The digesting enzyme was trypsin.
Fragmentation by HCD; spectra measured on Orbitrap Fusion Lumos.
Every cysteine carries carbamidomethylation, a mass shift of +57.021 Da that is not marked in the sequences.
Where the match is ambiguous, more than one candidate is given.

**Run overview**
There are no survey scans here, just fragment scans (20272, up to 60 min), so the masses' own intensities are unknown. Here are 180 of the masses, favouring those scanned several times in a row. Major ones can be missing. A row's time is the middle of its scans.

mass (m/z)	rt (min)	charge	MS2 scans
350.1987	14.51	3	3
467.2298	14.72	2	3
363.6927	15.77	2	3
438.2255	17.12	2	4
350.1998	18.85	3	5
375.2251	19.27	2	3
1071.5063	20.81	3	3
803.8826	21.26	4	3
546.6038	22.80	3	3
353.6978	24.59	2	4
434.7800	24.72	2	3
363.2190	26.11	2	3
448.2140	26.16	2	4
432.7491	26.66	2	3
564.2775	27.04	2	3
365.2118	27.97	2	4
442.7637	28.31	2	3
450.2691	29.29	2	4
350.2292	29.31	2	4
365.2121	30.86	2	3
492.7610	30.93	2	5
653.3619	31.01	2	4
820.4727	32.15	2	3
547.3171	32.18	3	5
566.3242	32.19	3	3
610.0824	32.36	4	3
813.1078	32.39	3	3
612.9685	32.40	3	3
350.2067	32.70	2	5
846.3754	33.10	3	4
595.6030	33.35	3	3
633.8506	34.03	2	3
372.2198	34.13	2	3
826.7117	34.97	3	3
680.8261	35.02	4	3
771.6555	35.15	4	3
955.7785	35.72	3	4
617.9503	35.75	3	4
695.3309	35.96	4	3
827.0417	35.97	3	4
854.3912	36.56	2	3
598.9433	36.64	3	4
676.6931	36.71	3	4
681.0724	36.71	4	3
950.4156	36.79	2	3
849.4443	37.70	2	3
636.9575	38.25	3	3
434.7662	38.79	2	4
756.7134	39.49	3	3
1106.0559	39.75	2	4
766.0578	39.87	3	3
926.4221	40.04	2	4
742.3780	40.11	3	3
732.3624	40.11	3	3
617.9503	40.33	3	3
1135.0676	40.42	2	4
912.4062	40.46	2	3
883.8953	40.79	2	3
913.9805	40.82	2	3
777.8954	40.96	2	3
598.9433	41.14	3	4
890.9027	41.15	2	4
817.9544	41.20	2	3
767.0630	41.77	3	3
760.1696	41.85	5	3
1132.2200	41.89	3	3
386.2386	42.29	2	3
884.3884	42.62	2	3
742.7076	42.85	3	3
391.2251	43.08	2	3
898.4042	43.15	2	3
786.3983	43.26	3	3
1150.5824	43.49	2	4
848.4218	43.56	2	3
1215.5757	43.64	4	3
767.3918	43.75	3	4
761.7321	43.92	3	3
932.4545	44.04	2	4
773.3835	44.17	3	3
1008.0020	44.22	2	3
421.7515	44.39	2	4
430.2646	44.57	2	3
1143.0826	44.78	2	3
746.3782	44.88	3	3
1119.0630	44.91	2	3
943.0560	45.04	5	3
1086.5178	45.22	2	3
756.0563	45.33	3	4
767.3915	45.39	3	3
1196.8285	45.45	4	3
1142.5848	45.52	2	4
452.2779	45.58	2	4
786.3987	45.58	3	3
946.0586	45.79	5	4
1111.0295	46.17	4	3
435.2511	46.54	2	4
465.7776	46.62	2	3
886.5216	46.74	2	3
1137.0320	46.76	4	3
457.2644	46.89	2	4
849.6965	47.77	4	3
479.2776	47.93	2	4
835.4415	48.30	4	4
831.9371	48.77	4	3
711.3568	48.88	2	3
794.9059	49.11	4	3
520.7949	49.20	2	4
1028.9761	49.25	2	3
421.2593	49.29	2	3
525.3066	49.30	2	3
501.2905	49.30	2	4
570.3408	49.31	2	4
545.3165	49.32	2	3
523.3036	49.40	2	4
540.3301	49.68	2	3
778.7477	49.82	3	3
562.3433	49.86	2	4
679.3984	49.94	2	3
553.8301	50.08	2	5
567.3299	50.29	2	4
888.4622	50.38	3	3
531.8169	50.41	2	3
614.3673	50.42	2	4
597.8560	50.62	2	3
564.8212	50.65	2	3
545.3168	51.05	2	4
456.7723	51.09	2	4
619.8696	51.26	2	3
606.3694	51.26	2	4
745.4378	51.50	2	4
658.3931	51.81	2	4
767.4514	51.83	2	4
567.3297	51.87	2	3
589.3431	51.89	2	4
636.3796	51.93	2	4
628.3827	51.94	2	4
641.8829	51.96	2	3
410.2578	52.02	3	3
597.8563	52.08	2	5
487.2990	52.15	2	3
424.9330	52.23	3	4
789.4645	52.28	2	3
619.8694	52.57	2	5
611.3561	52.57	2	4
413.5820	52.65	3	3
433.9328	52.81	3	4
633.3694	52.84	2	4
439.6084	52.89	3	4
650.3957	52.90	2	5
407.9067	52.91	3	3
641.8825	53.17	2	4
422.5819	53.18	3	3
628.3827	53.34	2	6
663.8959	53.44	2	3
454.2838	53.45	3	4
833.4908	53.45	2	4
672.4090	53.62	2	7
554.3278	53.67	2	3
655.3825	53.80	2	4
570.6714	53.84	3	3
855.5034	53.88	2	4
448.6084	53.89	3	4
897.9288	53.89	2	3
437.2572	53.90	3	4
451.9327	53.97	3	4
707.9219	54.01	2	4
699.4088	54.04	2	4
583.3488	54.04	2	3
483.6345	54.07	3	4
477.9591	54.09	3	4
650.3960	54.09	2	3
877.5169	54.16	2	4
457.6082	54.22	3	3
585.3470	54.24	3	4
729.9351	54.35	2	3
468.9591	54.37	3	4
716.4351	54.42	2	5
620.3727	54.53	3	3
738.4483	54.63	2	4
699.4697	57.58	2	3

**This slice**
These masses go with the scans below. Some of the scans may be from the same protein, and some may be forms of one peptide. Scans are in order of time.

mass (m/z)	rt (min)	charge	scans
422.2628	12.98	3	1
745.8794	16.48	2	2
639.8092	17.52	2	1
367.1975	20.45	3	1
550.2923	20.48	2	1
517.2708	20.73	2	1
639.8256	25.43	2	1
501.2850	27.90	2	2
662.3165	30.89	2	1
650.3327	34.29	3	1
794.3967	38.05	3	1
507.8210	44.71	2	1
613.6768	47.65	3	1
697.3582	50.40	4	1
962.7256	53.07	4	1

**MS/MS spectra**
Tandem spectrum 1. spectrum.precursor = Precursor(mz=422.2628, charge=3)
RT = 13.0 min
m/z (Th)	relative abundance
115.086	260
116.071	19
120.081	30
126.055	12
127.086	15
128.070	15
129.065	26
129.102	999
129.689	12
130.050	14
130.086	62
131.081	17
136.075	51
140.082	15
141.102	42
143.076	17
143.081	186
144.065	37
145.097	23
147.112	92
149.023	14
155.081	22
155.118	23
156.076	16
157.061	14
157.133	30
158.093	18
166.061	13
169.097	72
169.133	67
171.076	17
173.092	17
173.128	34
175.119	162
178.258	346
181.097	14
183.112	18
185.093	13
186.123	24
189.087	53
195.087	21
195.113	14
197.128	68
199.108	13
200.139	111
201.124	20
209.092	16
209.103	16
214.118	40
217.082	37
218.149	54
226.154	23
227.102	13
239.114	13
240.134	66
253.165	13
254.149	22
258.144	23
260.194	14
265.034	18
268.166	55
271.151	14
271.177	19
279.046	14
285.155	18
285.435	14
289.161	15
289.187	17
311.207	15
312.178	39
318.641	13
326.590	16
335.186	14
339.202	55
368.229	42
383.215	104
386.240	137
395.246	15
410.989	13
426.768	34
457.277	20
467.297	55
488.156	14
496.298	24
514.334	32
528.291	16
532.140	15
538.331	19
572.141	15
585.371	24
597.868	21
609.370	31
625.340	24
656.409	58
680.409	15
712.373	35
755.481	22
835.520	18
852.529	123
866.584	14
What each peak is: 129.102: y1-18, 115.086: a2, 143.081: b2, 386.240: y4, 852.529: y9, 200.139: y2-18, 147.112: y1, 240.134: int. PAA, 130.086: y1-17, 656.409: y7, 339.202: int. PVAA, 467.297: int. PVAAK, 268.166: int. PVA, 218.149: y2, 368.229: y4-18, 214.118: b3, 426.768: y9^2, 514.334: y5, 609.370: b7, 585.371: y6, 186.123: a3, 145.097: y3^2, 755.481: y8, 201.124: y2-17, 271.177: y3-18, 285.155: b4, 289.187: y3, 680.409: b8
Ranked matches: {"AAAAKPVAAKPAAK": "almost certain"}

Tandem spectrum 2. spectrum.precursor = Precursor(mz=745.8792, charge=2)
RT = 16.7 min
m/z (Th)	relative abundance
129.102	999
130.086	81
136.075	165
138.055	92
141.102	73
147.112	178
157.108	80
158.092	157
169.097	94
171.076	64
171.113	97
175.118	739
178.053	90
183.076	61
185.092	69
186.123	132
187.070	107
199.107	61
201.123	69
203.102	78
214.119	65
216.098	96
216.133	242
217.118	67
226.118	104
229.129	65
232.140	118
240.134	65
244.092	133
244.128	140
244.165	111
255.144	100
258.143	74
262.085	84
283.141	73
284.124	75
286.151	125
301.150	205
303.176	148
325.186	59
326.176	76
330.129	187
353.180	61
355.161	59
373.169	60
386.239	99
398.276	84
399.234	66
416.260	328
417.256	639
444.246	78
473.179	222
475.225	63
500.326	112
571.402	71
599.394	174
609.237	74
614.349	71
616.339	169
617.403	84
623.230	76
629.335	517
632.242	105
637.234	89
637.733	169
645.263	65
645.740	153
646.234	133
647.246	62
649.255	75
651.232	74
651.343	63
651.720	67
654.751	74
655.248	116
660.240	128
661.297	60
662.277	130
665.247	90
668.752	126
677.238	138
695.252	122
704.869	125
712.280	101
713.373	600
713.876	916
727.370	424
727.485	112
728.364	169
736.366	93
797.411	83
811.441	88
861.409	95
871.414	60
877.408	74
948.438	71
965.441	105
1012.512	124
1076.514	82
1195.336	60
What each peak is: 713.876: parent-64^2+i, 175.118: y1, 417.256: y4, 713.373: parent-64^2, 629.335: y6, 301.150: b3, 158.092: y1-17, 186.123: b2, 1012.512: y10-64, 232.140: y2, 861.409: b8, 169.097: b2-17, 736.366: parent-18^2, 811.441: y8-64, 797.411: b8-64, 1076.514: y10, 157.108: y1-18, 284.124: b3-17, 283.141: b3-18, 373.169: int. GDLS
Ranked matches: {"KGDLSNM(+15.99)VPDGKGR with an M+1 precursor": "almost certain"}

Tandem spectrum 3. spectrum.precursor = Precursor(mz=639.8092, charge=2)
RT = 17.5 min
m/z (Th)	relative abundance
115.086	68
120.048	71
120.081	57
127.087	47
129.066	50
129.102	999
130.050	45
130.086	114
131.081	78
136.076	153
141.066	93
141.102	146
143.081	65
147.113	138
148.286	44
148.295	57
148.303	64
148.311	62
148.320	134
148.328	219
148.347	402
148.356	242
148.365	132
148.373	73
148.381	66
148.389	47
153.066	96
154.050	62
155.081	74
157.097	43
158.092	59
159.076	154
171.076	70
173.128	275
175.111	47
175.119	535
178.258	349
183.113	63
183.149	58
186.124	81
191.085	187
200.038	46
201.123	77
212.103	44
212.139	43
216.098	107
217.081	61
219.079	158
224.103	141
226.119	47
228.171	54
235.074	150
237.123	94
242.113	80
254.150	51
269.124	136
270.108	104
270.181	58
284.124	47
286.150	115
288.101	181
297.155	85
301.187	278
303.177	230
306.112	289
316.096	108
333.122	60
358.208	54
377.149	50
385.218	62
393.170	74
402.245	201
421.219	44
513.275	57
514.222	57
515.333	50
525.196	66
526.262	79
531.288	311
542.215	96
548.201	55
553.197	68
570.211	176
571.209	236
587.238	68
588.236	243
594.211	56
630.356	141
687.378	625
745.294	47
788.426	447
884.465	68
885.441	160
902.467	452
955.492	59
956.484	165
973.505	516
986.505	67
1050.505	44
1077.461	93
What each peak is: 687.378: y6, 175.119: y1, 973.505: y9, 902.467: y8, 788.426: y7, 531.288: y4, 306.112: b3, 303.177: y2, 402.245: y3, 288.101: b3-18, 956.484: y9-17, 885.441: y8-17, 159.076: b2, 630.356: y5, 286.150: y2-17, 141.066: b2-18, 242.113: b3-64, 131.081: a2, 884.465: y8-18, 385.218: y3-17, 333.122: int. M(+15.99)AN, 955.492: y9-18, 158.092: y1-17, 513.275: y4-18, 377.149: b4
Ranked matches: {"ASM(+15.99)ANTGVEVQR": "almost certain"}

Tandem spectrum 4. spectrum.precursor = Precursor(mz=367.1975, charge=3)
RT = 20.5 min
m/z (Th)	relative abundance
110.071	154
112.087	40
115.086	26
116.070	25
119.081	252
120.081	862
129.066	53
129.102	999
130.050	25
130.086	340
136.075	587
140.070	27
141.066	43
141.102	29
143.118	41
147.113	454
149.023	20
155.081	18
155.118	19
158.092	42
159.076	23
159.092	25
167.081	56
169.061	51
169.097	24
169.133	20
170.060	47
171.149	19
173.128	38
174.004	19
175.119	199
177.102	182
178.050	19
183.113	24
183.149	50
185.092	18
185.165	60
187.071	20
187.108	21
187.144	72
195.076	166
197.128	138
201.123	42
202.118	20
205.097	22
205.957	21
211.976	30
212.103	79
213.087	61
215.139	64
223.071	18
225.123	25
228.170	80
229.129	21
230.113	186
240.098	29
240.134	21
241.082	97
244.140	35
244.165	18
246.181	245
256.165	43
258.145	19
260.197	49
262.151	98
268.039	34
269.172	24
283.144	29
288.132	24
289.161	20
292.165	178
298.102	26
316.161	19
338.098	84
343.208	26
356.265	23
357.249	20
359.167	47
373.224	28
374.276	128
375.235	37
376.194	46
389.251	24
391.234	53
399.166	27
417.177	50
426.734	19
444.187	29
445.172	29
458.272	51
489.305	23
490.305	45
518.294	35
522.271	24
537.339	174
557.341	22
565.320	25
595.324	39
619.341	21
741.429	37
What each peak is: 129.102: y1-18, 120.081: F immonium, 136.075: Y immonium, 147.113: y1, 130.086: y1-17, 246.181: y2, 230.113: b2, 537.339: y4, 374.276: y3, 228.170: y2-18, 212.103: b2-18, 213.087: b2-17, 391.234: int. YKV, 741.429: y6, 269.172: y4^2, 356.265: y3-18, 357.249: y3-17, 202.118: a2, 426.734: y7-18^2
Ranked matches: {"TQEGFYKVK": "almost certain"}

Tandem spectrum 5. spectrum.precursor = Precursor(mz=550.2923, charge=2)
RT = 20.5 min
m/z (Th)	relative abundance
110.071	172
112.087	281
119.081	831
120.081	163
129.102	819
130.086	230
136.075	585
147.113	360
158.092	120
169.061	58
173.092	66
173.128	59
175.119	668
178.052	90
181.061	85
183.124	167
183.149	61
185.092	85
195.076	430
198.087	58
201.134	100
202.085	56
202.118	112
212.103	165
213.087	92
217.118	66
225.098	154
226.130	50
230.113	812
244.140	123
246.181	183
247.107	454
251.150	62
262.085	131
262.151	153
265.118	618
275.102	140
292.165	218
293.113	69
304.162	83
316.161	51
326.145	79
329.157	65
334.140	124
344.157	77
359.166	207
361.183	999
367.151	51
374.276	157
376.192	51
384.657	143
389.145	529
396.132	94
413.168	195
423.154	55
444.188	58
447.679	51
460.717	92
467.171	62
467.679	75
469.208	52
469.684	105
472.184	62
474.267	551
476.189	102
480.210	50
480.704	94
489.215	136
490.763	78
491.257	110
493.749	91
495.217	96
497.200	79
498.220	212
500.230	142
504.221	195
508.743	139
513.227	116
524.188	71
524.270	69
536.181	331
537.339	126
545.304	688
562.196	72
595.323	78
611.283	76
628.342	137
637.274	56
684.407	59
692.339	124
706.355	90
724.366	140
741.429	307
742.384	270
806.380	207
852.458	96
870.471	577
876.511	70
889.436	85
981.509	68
Same neutral mass as scan 4, at another charge and at about the same time. Shared peaks include that scan's b2, y1, y2, y3, y4 and y6.
What each peak is: 129.102: y1-18, 230.113: b2, 136.075: Y immonium, 870.471: y7, 147.113: y1, 741.429: y6, 130.086: y1-17, 246.181: y2, 212.103: b2-18, 120.081: F immonium, 374.276: y3, 537.339: y4, 334.140: int. EGF, 202.118: a2, 491.257: y8-17^2, 852.458: y7-18, 213.087: b2-17, 497.200: int. EGFY, 490.763: y8-18^2, 981.509: y8-17, 684.407: y5
Ranked matches: {"TQEGFYKVK": "almost certain"}
Further peaks fit a co-eluting peptide: EYNM(+15.99)ALGER (2+, m/z 549.75): 175.119: y1, 293.113: b2, 304.162: y2, 361.183: y3, 474.267: y4, 545.304: y5, 692.339: y6, 806.380: y7

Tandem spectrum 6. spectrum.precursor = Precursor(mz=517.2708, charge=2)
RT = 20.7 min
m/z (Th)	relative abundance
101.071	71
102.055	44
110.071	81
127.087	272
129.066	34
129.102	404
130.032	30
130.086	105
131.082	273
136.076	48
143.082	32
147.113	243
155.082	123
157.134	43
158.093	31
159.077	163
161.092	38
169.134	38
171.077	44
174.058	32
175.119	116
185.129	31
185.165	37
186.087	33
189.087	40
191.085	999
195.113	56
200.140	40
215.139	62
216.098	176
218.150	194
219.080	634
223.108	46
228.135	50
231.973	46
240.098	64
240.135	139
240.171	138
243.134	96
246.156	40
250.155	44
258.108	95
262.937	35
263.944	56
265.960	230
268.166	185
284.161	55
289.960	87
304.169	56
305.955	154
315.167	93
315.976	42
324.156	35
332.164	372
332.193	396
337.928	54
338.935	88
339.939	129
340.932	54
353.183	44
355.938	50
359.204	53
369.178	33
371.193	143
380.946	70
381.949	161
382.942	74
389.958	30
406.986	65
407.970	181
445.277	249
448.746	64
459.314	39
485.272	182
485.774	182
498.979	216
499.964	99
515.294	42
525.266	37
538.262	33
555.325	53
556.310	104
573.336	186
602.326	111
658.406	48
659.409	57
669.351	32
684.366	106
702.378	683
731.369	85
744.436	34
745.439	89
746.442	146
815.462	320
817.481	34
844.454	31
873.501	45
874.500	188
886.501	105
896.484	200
What each peak is: 191.085: a2, 702.378: y6, 219.080: b2, 129.102: y1-18, 332.193: y3, 332.164: b3, 815.462: y7, 445.277: y4, 147.113: y1, 218.150: y2, 573.336: y5, 268.166: b3-64, 485.774: parent-64^2+i, 485.272: parent-64^2, 371.193: int. IEQ, 155.082: b2-64, 684.366: y6-18, 130.086: y1-17, 886.501: y8, 556.310: y5-17, 315.167: y3-17, 101.071: Q immonium, 304.169: a3, 353.183: int. IEQ-18, 102.055: E immonium, 200.140: y2-18, 525.266: b5-64
Ranked matches: {"M(+15.99)AIEQINAK": "almost certain"}

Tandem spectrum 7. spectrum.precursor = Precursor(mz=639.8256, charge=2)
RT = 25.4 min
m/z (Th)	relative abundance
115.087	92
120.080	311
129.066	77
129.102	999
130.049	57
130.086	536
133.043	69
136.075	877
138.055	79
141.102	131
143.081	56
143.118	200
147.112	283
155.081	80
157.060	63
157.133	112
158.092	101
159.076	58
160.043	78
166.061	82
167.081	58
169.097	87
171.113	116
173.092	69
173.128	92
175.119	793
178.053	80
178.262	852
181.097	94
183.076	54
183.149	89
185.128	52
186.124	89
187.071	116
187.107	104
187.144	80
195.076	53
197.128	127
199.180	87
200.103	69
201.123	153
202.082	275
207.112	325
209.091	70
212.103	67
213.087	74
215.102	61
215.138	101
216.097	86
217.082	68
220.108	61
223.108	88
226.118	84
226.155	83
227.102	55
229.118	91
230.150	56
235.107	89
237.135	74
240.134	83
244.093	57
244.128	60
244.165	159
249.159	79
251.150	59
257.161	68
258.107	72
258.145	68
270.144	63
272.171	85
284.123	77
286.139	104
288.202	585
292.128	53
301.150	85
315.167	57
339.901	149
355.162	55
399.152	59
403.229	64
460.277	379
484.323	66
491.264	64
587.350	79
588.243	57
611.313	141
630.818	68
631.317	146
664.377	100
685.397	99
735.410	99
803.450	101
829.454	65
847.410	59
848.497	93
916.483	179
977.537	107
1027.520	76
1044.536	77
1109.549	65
What each peak is: 136.075: Y immonium, 175.119: y1, 288.202: y2, 207.112: a2, 916.483: y8, 631.317: parent-17^2, 158.092: y1-17, 235.107: b2, 587.350: y5, 1044.536: y9, 1027.520: y9-17, 630.818: parent-18^2, 829.454: y7, 403.229: y3
Ranked matches: {"AYQSNQALDIR": "almost certain"}
Further peaks fit a co-eluting peptide: SNVEIEGKFVR (2+, m/z 639.35): 202.082: b2, 301.150: b3, 735.410: y6, 848.497: y7, 977.537: y8

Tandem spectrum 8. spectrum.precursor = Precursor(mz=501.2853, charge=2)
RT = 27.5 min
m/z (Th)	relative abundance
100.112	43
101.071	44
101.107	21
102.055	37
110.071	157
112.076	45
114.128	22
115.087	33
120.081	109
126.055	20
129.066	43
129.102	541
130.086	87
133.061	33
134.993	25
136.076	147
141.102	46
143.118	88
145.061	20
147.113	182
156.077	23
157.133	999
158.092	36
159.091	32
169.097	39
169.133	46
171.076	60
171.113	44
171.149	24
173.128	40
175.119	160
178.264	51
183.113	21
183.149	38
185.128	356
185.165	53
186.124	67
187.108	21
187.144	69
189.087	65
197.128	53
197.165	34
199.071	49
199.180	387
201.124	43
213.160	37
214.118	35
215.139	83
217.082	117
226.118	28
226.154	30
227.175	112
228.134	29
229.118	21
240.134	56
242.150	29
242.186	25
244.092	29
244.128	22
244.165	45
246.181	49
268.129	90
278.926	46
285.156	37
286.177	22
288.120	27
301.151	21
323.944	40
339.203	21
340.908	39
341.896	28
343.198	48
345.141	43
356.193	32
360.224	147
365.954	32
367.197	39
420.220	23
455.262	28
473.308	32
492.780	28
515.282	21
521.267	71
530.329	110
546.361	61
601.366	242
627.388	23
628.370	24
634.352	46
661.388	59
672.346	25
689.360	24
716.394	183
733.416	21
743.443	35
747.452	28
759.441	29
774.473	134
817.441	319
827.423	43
What each peak is: 157.133: a2, 129.102: y1-18, 185.128: b2, 817.441: y8, 601.366: y6, 716.394: y7, 147.113: y1, 360.224: y3, 530.329: y5, 130.086: y1-17, 246.181: y2, 343.198: y3-17, 345.141: int. TDAG, 285.156: int. GIN, 473.308: y4, 356.193: int. AGIN, 244.092: int. DAG, 242.150: int. AGI, 288.120: int. TDA, 286.177: b3, 101.107: K immonium
Ranked matches: {"ALTDAGINVK": "almost certain"}

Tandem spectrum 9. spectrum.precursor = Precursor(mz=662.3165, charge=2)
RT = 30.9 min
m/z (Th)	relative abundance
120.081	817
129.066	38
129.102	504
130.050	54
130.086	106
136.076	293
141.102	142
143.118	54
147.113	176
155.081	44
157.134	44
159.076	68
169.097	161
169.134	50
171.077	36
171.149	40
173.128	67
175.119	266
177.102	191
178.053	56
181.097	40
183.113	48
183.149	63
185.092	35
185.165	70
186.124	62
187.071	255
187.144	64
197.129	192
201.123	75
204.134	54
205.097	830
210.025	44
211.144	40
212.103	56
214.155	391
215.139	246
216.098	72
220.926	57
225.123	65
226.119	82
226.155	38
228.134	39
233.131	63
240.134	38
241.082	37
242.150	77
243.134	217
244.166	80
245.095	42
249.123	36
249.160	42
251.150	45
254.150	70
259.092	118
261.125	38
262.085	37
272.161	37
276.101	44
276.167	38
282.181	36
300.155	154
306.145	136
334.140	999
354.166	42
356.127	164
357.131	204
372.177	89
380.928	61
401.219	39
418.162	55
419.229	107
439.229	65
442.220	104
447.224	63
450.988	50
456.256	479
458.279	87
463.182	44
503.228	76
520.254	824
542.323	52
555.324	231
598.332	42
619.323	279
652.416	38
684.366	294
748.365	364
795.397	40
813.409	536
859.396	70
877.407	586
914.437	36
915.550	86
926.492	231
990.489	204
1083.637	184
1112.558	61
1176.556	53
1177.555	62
What each peak is: 334.140: b3, 205.097: b2, 520.254: y4, 120.081: F immonium, 877.407: y7, 813.409: y7-64, 456.256: y4-64, 748.365: y6, 684.366: y6-64, 619.323: y5, 175.119: y1, 555.324: y5-64, 926.492: y8-64, 990.489: y8, 177.102: a2, 300.155: int. GEI, 306.145: a3, 419.229: a4, 372.177: int. EIE, 503.228: y4-17, 859.396: y7-18, 447.224: b4, 1177.555: y10+i, 1112.558: y10-64, 1176.556: y10, 354.166: int. EIE-18, 276.167: y2
Ranked matches: {"FGEIEEVPM(+15.99)TR": "almost certain"}

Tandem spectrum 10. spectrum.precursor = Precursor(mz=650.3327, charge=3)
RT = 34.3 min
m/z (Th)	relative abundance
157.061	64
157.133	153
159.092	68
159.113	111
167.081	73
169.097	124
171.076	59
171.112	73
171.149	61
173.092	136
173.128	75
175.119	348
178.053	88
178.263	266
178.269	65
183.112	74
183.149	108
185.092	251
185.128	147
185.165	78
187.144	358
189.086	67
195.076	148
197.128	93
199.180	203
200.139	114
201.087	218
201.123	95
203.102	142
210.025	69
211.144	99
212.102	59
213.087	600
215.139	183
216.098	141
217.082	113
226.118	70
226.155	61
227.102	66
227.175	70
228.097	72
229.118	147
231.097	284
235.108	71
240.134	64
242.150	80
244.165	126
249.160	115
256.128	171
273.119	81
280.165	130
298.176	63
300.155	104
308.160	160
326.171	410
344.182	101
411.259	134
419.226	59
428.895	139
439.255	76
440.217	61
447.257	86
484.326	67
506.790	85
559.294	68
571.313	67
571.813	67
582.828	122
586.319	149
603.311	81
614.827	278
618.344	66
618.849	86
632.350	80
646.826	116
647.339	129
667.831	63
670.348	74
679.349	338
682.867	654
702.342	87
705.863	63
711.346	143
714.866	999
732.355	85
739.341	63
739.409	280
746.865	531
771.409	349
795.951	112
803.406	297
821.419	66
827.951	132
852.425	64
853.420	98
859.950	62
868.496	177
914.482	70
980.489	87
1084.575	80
What each peak is: 714.866: y13-64^2, 213.087: b2-18, 746.865: y13^2, 326.171: b3-18, 771.409: y14-64^2, 175.119: y1, 679.349: y12-64^2, 803.406: y14^2, 231.097: b2, 614.827: y11-64^2, 711.346: y12^2, 203.102: a2, 827.951: y15-64^2, 646.826: y11^2, 344.182: b3, 702.342: y12-18^2, 603.311: y10^2, 439.255: b4-18, 571.813: y10-64^2+i, 571.313: y10-64^2, 859.950: y15^2
Ranked matches: {"ETIIAESEM(+15.99)PALM(+15.99)GLRR": "highly likely"}

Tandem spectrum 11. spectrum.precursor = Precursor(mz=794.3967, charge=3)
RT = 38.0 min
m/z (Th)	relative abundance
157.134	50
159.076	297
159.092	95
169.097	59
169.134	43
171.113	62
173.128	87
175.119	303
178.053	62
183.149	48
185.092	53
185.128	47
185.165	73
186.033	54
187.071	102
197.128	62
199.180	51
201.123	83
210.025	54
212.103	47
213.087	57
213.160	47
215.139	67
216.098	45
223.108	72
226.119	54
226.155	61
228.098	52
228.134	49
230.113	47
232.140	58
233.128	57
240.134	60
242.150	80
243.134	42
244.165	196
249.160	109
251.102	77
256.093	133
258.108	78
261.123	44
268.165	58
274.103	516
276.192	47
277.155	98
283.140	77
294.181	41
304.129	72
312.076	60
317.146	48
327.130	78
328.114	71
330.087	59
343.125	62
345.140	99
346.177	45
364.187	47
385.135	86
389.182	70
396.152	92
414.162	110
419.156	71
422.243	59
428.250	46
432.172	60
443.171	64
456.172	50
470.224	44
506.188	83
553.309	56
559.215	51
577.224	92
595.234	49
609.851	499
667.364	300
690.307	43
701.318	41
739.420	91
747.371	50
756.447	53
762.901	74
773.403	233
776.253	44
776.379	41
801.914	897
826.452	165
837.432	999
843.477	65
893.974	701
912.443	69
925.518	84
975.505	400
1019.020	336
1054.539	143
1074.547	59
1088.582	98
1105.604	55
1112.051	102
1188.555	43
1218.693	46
What each peak is: 837.432: y15^2, 801.914: y14^2, 893.974: y16^2, 274.103: b3, 609.851: y10^2, 975.505: y17^2, 1019.020: y18^2, 175.119: y1, 667.364: y11^2, 159.076: b2, 773.403: y13^2, 826.452: y7-17, 1054.539: y19^2, 256.093: b3-18, 414.162: b5-18, 249.160: int. YL-28, 187.071: int. AD, 1112.051: y20^2, 345.140: b4, 1088.582: y9-17, 277.155: int. YL, 577.224: b6-18, 739.420: y6-17, 385.135: int. GPDD, 925.518: y8-17, 242.150: int. QI, 327.130: b4-18, 258.108: int. ADA, 251.102: int. SY, 223.108: int. SY-28, 328.114: int. PDD, 843.477: y7, 432.172: b5, 422.243: y7^2, 213.087: int. PD, 553.309: y9^2, 1105.604: y9, 226.119: int. AGP, 756.447: y6, 185.092: int. SP, 157.134: int. LA-28, 595.234: b6, 317.146: a4, 364.187: int. SYL, 185.128: int. LA, 1218.693: y10, 216.098: int. SQ, 346.177: int. SYL-18, 690.307: b7-18
Ranked matches: {"SADASYLAGPDDIYVSPSQIRR": "almost certain"}

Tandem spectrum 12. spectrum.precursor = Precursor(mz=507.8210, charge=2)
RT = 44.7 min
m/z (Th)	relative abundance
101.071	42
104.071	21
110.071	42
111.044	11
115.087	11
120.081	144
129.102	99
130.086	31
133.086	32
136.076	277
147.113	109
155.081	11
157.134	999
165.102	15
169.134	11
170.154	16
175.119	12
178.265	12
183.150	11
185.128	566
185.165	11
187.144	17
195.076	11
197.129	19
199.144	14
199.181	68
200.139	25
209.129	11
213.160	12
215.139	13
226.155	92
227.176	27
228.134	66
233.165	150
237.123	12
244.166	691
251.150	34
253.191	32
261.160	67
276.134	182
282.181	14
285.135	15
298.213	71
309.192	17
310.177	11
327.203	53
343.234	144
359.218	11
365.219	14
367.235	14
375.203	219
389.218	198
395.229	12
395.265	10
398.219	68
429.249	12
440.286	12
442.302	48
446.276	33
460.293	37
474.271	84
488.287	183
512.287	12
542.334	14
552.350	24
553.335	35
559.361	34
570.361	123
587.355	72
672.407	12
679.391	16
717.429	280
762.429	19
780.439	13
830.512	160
What each peak is: 157.134: a2, 244.166: y2, 185.128: b2, 717.429: y6, 375.203: int. FQV, 389.218: int. LFQ, 488.287: int. LFQV, 276.134: int. FQ, 830.512: y7, 233.165: int. LF-28, 120.081: F immonium, 343.234: y3, 570.361: y5, 147.113: y1, 129.102: y1-18, 226.155: y2-18, 474.271: int. FQVV, 298.213: b3, 199.181: int. LL-28, 261.160: int. LF, 228.134: int. QV, 327.203: int. QVV, 442.302: y4, 101.071: Q immonium, 553.335: y5-17, 130.086: y1-17, 227.176: int. LL, 200.139: int. QV-28, 197.129: int. VP, 199.144: int. VV, 672.407: b6, 359.218: y6^2, 169.134: int. VP-28
Ranked matches: {"ALLFQVVPK": "almost certain"}

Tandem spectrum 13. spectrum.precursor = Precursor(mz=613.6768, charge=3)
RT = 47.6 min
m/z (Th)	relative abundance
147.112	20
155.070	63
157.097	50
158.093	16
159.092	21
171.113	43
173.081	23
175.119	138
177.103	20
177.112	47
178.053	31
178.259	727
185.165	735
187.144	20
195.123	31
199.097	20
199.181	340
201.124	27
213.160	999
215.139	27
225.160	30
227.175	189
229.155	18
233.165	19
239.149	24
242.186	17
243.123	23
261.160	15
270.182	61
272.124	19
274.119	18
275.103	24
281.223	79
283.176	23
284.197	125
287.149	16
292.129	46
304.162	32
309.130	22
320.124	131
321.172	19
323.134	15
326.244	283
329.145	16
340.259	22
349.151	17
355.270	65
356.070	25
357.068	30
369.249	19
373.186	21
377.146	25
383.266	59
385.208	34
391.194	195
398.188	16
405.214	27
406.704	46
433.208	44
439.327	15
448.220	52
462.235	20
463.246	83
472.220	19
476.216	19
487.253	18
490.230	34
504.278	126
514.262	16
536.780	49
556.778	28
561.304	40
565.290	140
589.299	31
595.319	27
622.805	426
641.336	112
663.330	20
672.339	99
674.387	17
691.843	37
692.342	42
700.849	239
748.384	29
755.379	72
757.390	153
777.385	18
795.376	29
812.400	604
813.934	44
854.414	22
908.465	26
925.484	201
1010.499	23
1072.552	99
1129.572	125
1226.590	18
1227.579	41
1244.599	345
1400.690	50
What each peak is: 213.160: b2, 185.165: a2, 812.400: y7, 622.805: y11^2, 1244.599: y11, 199.181: int. LI-28, 326.244: b3, 700.849: y13^2, 925.484: y8, 391.194: y3, 227.175: int. LI, 757.390: y14^2, 565.290: y10^2, 175.119: y1, 320.124: int. N(+0.98)GF, 504.278: y4, 1129.572: y10, 284.197: int. ILG, 641.336: y5, 1072.552: y9, 672.339: y12^2, 463.246: y8^2, 755.379: y6, 270.182: int. LGV, 383.266: int. ILGV, 157.097: int. GV, 1400.690: y13, 536.780: y9^2, 406.704: y7^2, 433.208: int. N(+0.98)GFI, 813.934: y15^2, 171.113: int. LG, 692.342: y13-17^2, 1227.579: y11-17, 691.843: y13-18^2, 385.208: int. LGVN(+0.98), 304.162: y2, 748.384: y14-18^2, 795.376: y7-17, 556.778: y10-17^2, 201.124: int. LS, 908.465: y8-17, 340.259: int. LIL, 309.130: int. GNH, 373.186: y3-18, 663.330: y12-18^2, 321.172: y5^2, 272.124: int. GVN(+0.98), 233.165: int. FI-28, 487.253: y4-17, 1226.590: y11-18, 398.188: y7-17^2, 158.093: y1-17, 329.145: int. GVN(+0.98)G, 439.327: b4, 261.160: int. FI
Ranked matches: {"VLILGVN(+0.98)GFIGNHLSER": "almost certain"}

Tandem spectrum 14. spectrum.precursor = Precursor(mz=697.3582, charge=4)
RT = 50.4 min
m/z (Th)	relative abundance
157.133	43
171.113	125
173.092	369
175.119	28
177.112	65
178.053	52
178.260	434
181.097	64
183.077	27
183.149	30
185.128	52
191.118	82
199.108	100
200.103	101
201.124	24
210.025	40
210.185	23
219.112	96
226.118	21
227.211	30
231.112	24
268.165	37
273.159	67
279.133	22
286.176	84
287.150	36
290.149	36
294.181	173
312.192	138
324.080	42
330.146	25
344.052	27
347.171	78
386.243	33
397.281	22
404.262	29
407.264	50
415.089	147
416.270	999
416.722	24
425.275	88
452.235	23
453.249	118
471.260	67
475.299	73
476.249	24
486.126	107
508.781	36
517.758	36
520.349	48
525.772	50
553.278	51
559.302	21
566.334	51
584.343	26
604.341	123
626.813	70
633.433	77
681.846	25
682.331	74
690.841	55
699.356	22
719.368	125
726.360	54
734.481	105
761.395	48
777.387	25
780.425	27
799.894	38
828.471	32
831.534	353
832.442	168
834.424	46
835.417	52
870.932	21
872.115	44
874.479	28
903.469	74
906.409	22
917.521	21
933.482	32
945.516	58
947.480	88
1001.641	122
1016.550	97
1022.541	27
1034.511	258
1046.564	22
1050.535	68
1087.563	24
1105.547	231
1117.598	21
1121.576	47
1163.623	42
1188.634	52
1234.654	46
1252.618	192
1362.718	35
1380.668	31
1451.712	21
What each peak is: 173.092: b2, 1034.511: y9, 1105.547: y10, 1252.618: y11, 719.368: y6, 604.341: y5, 947.480: y8, 286.176: b3, 347.171: int. FAQ, 682.331: y12-17^2, 475.299: y4, 626.813: y11^2, 690.841: y12^2, 726.360: y13^2, 1188.634: b11, 835.417: y15^2, 553.278: y10^2, 834.424: y22^3, 872.115: y23^3, 799.894: y14^2, 268.165: b3-18, 290.149: int. AAF, 517.758: y9^2, 933.482: b8, 1380.668: y12, 404.262: y3, 476.249: int. LAQY, 1046.564: b9, 559.302: b10^2, 1451.712: y13, 1117.598: b10, 870.932: y16^2
Ranked matches: {"TALAQYRELAAFAQFASDLDEATRK": "almost certain"}

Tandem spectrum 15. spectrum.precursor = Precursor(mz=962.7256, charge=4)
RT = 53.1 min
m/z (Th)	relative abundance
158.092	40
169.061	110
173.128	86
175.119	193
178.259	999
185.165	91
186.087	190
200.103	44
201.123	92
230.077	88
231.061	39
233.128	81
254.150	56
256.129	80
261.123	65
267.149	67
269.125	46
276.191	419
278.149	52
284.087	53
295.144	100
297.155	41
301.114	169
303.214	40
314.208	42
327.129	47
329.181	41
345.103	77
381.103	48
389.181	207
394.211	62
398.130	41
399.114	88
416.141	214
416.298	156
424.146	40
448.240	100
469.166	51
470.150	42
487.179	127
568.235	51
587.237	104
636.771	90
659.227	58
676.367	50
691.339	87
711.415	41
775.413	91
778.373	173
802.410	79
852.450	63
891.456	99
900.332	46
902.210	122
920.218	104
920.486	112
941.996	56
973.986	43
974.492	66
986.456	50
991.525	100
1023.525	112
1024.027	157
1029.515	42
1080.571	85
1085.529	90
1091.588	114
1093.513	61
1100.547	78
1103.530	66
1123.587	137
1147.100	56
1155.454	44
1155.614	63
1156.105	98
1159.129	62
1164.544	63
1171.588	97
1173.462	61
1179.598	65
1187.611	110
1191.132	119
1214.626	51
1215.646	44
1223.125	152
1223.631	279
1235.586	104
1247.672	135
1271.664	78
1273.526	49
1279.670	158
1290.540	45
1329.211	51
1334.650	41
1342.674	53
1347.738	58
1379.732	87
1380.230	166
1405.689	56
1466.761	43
What each peak is: 1223.631: y23^2+i, 416.141: b4, 175.119: y1, 186.087: b2, 301.114: b3, 1380.230: y26^2+i, 1279.670: y24^2, 1024.027: y19^2+i, 416.298: y3, 1223.125: y23^2, 1123.587: y21^2, 1247.672: y24-64^2, 487.179: b5, 1191.132: y23-64^2, 1091.588: y21-64^2, 1023.525: y19^2, 1187.611: y22^2, 169.061: b2-17, 1235.586: y11, 991.525: y19-64^2, 1171.588: y11-64, 775.413: y6, 230.077: int. GDG, 399.114: b4-17, 1379.732: y26^2, 1100.547: y10-64, 345.103: int. NDD, 974.492: y18^2+i, 852.450: y16^2, 1155.614: y22-64^2, 1164.544: y10, 1173.462: b13-18, 1093.513: y9, 659.227: b7, 1347.738: y26-64^2, 1405.689: y13, 941.996: y18-64^2, 284.087: b3-17, 1342.674: b28^2, 1329.211: y25^2, 469.166: b5-18, 1214.626: y23-17^2, 1273.526: b14-17, 900.332: b10-18, 1290.540: b14, 200.103: int. AAG, 973.986: y18^2, 470.150: b5-17, 1029.515: y9-64, 314.208: int. TVL, 1334.650: y12, 329.181: int. QSI, 398.130: b4-18, 297.155: y7^3, 711.415: y6-64, 158.092: a2, 303.214: y2
Ranked matches: {"ANDDAGDGTTTATVLAQSIVNEGLKAVAAGM(+15.99)NPM(+15.99)DLKR": "almost certain"}

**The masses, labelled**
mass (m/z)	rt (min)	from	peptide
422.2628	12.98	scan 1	AAAAKPVAAKPAAK
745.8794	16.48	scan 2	KGDLSNM(+15.99)VPDGKGR with an M+1 precursor
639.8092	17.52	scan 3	ASM(+15.99)ANTGVEVQR
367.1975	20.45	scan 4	TQEGFYKVK
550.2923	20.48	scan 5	TQEGFYKVK
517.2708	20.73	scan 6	M(+15.99)AIEQINAK
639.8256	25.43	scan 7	AYQSNQALDIR
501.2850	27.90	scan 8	ALTDAGINVK
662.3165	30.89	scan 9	FGEIEEVPM(+15.99)TR
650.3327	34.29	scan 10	ETIIAESEM(+15.99)PALM(+15.99)GLRR
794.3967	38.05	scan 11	SADASYLAGPDDIYVSPSQIRR
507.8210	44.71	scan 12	ALLFQVVPK
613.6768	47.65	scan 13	VLILGVN(+0.98)GFIGNHLSER
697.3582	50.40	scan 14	TALAQYRELAAFAQFASDLDEATRK
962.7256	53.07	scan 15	ANDDAGDGTTTATVLAQSIVNEGLKAVAAGM(+15.99)NPM(+15.99)DLKR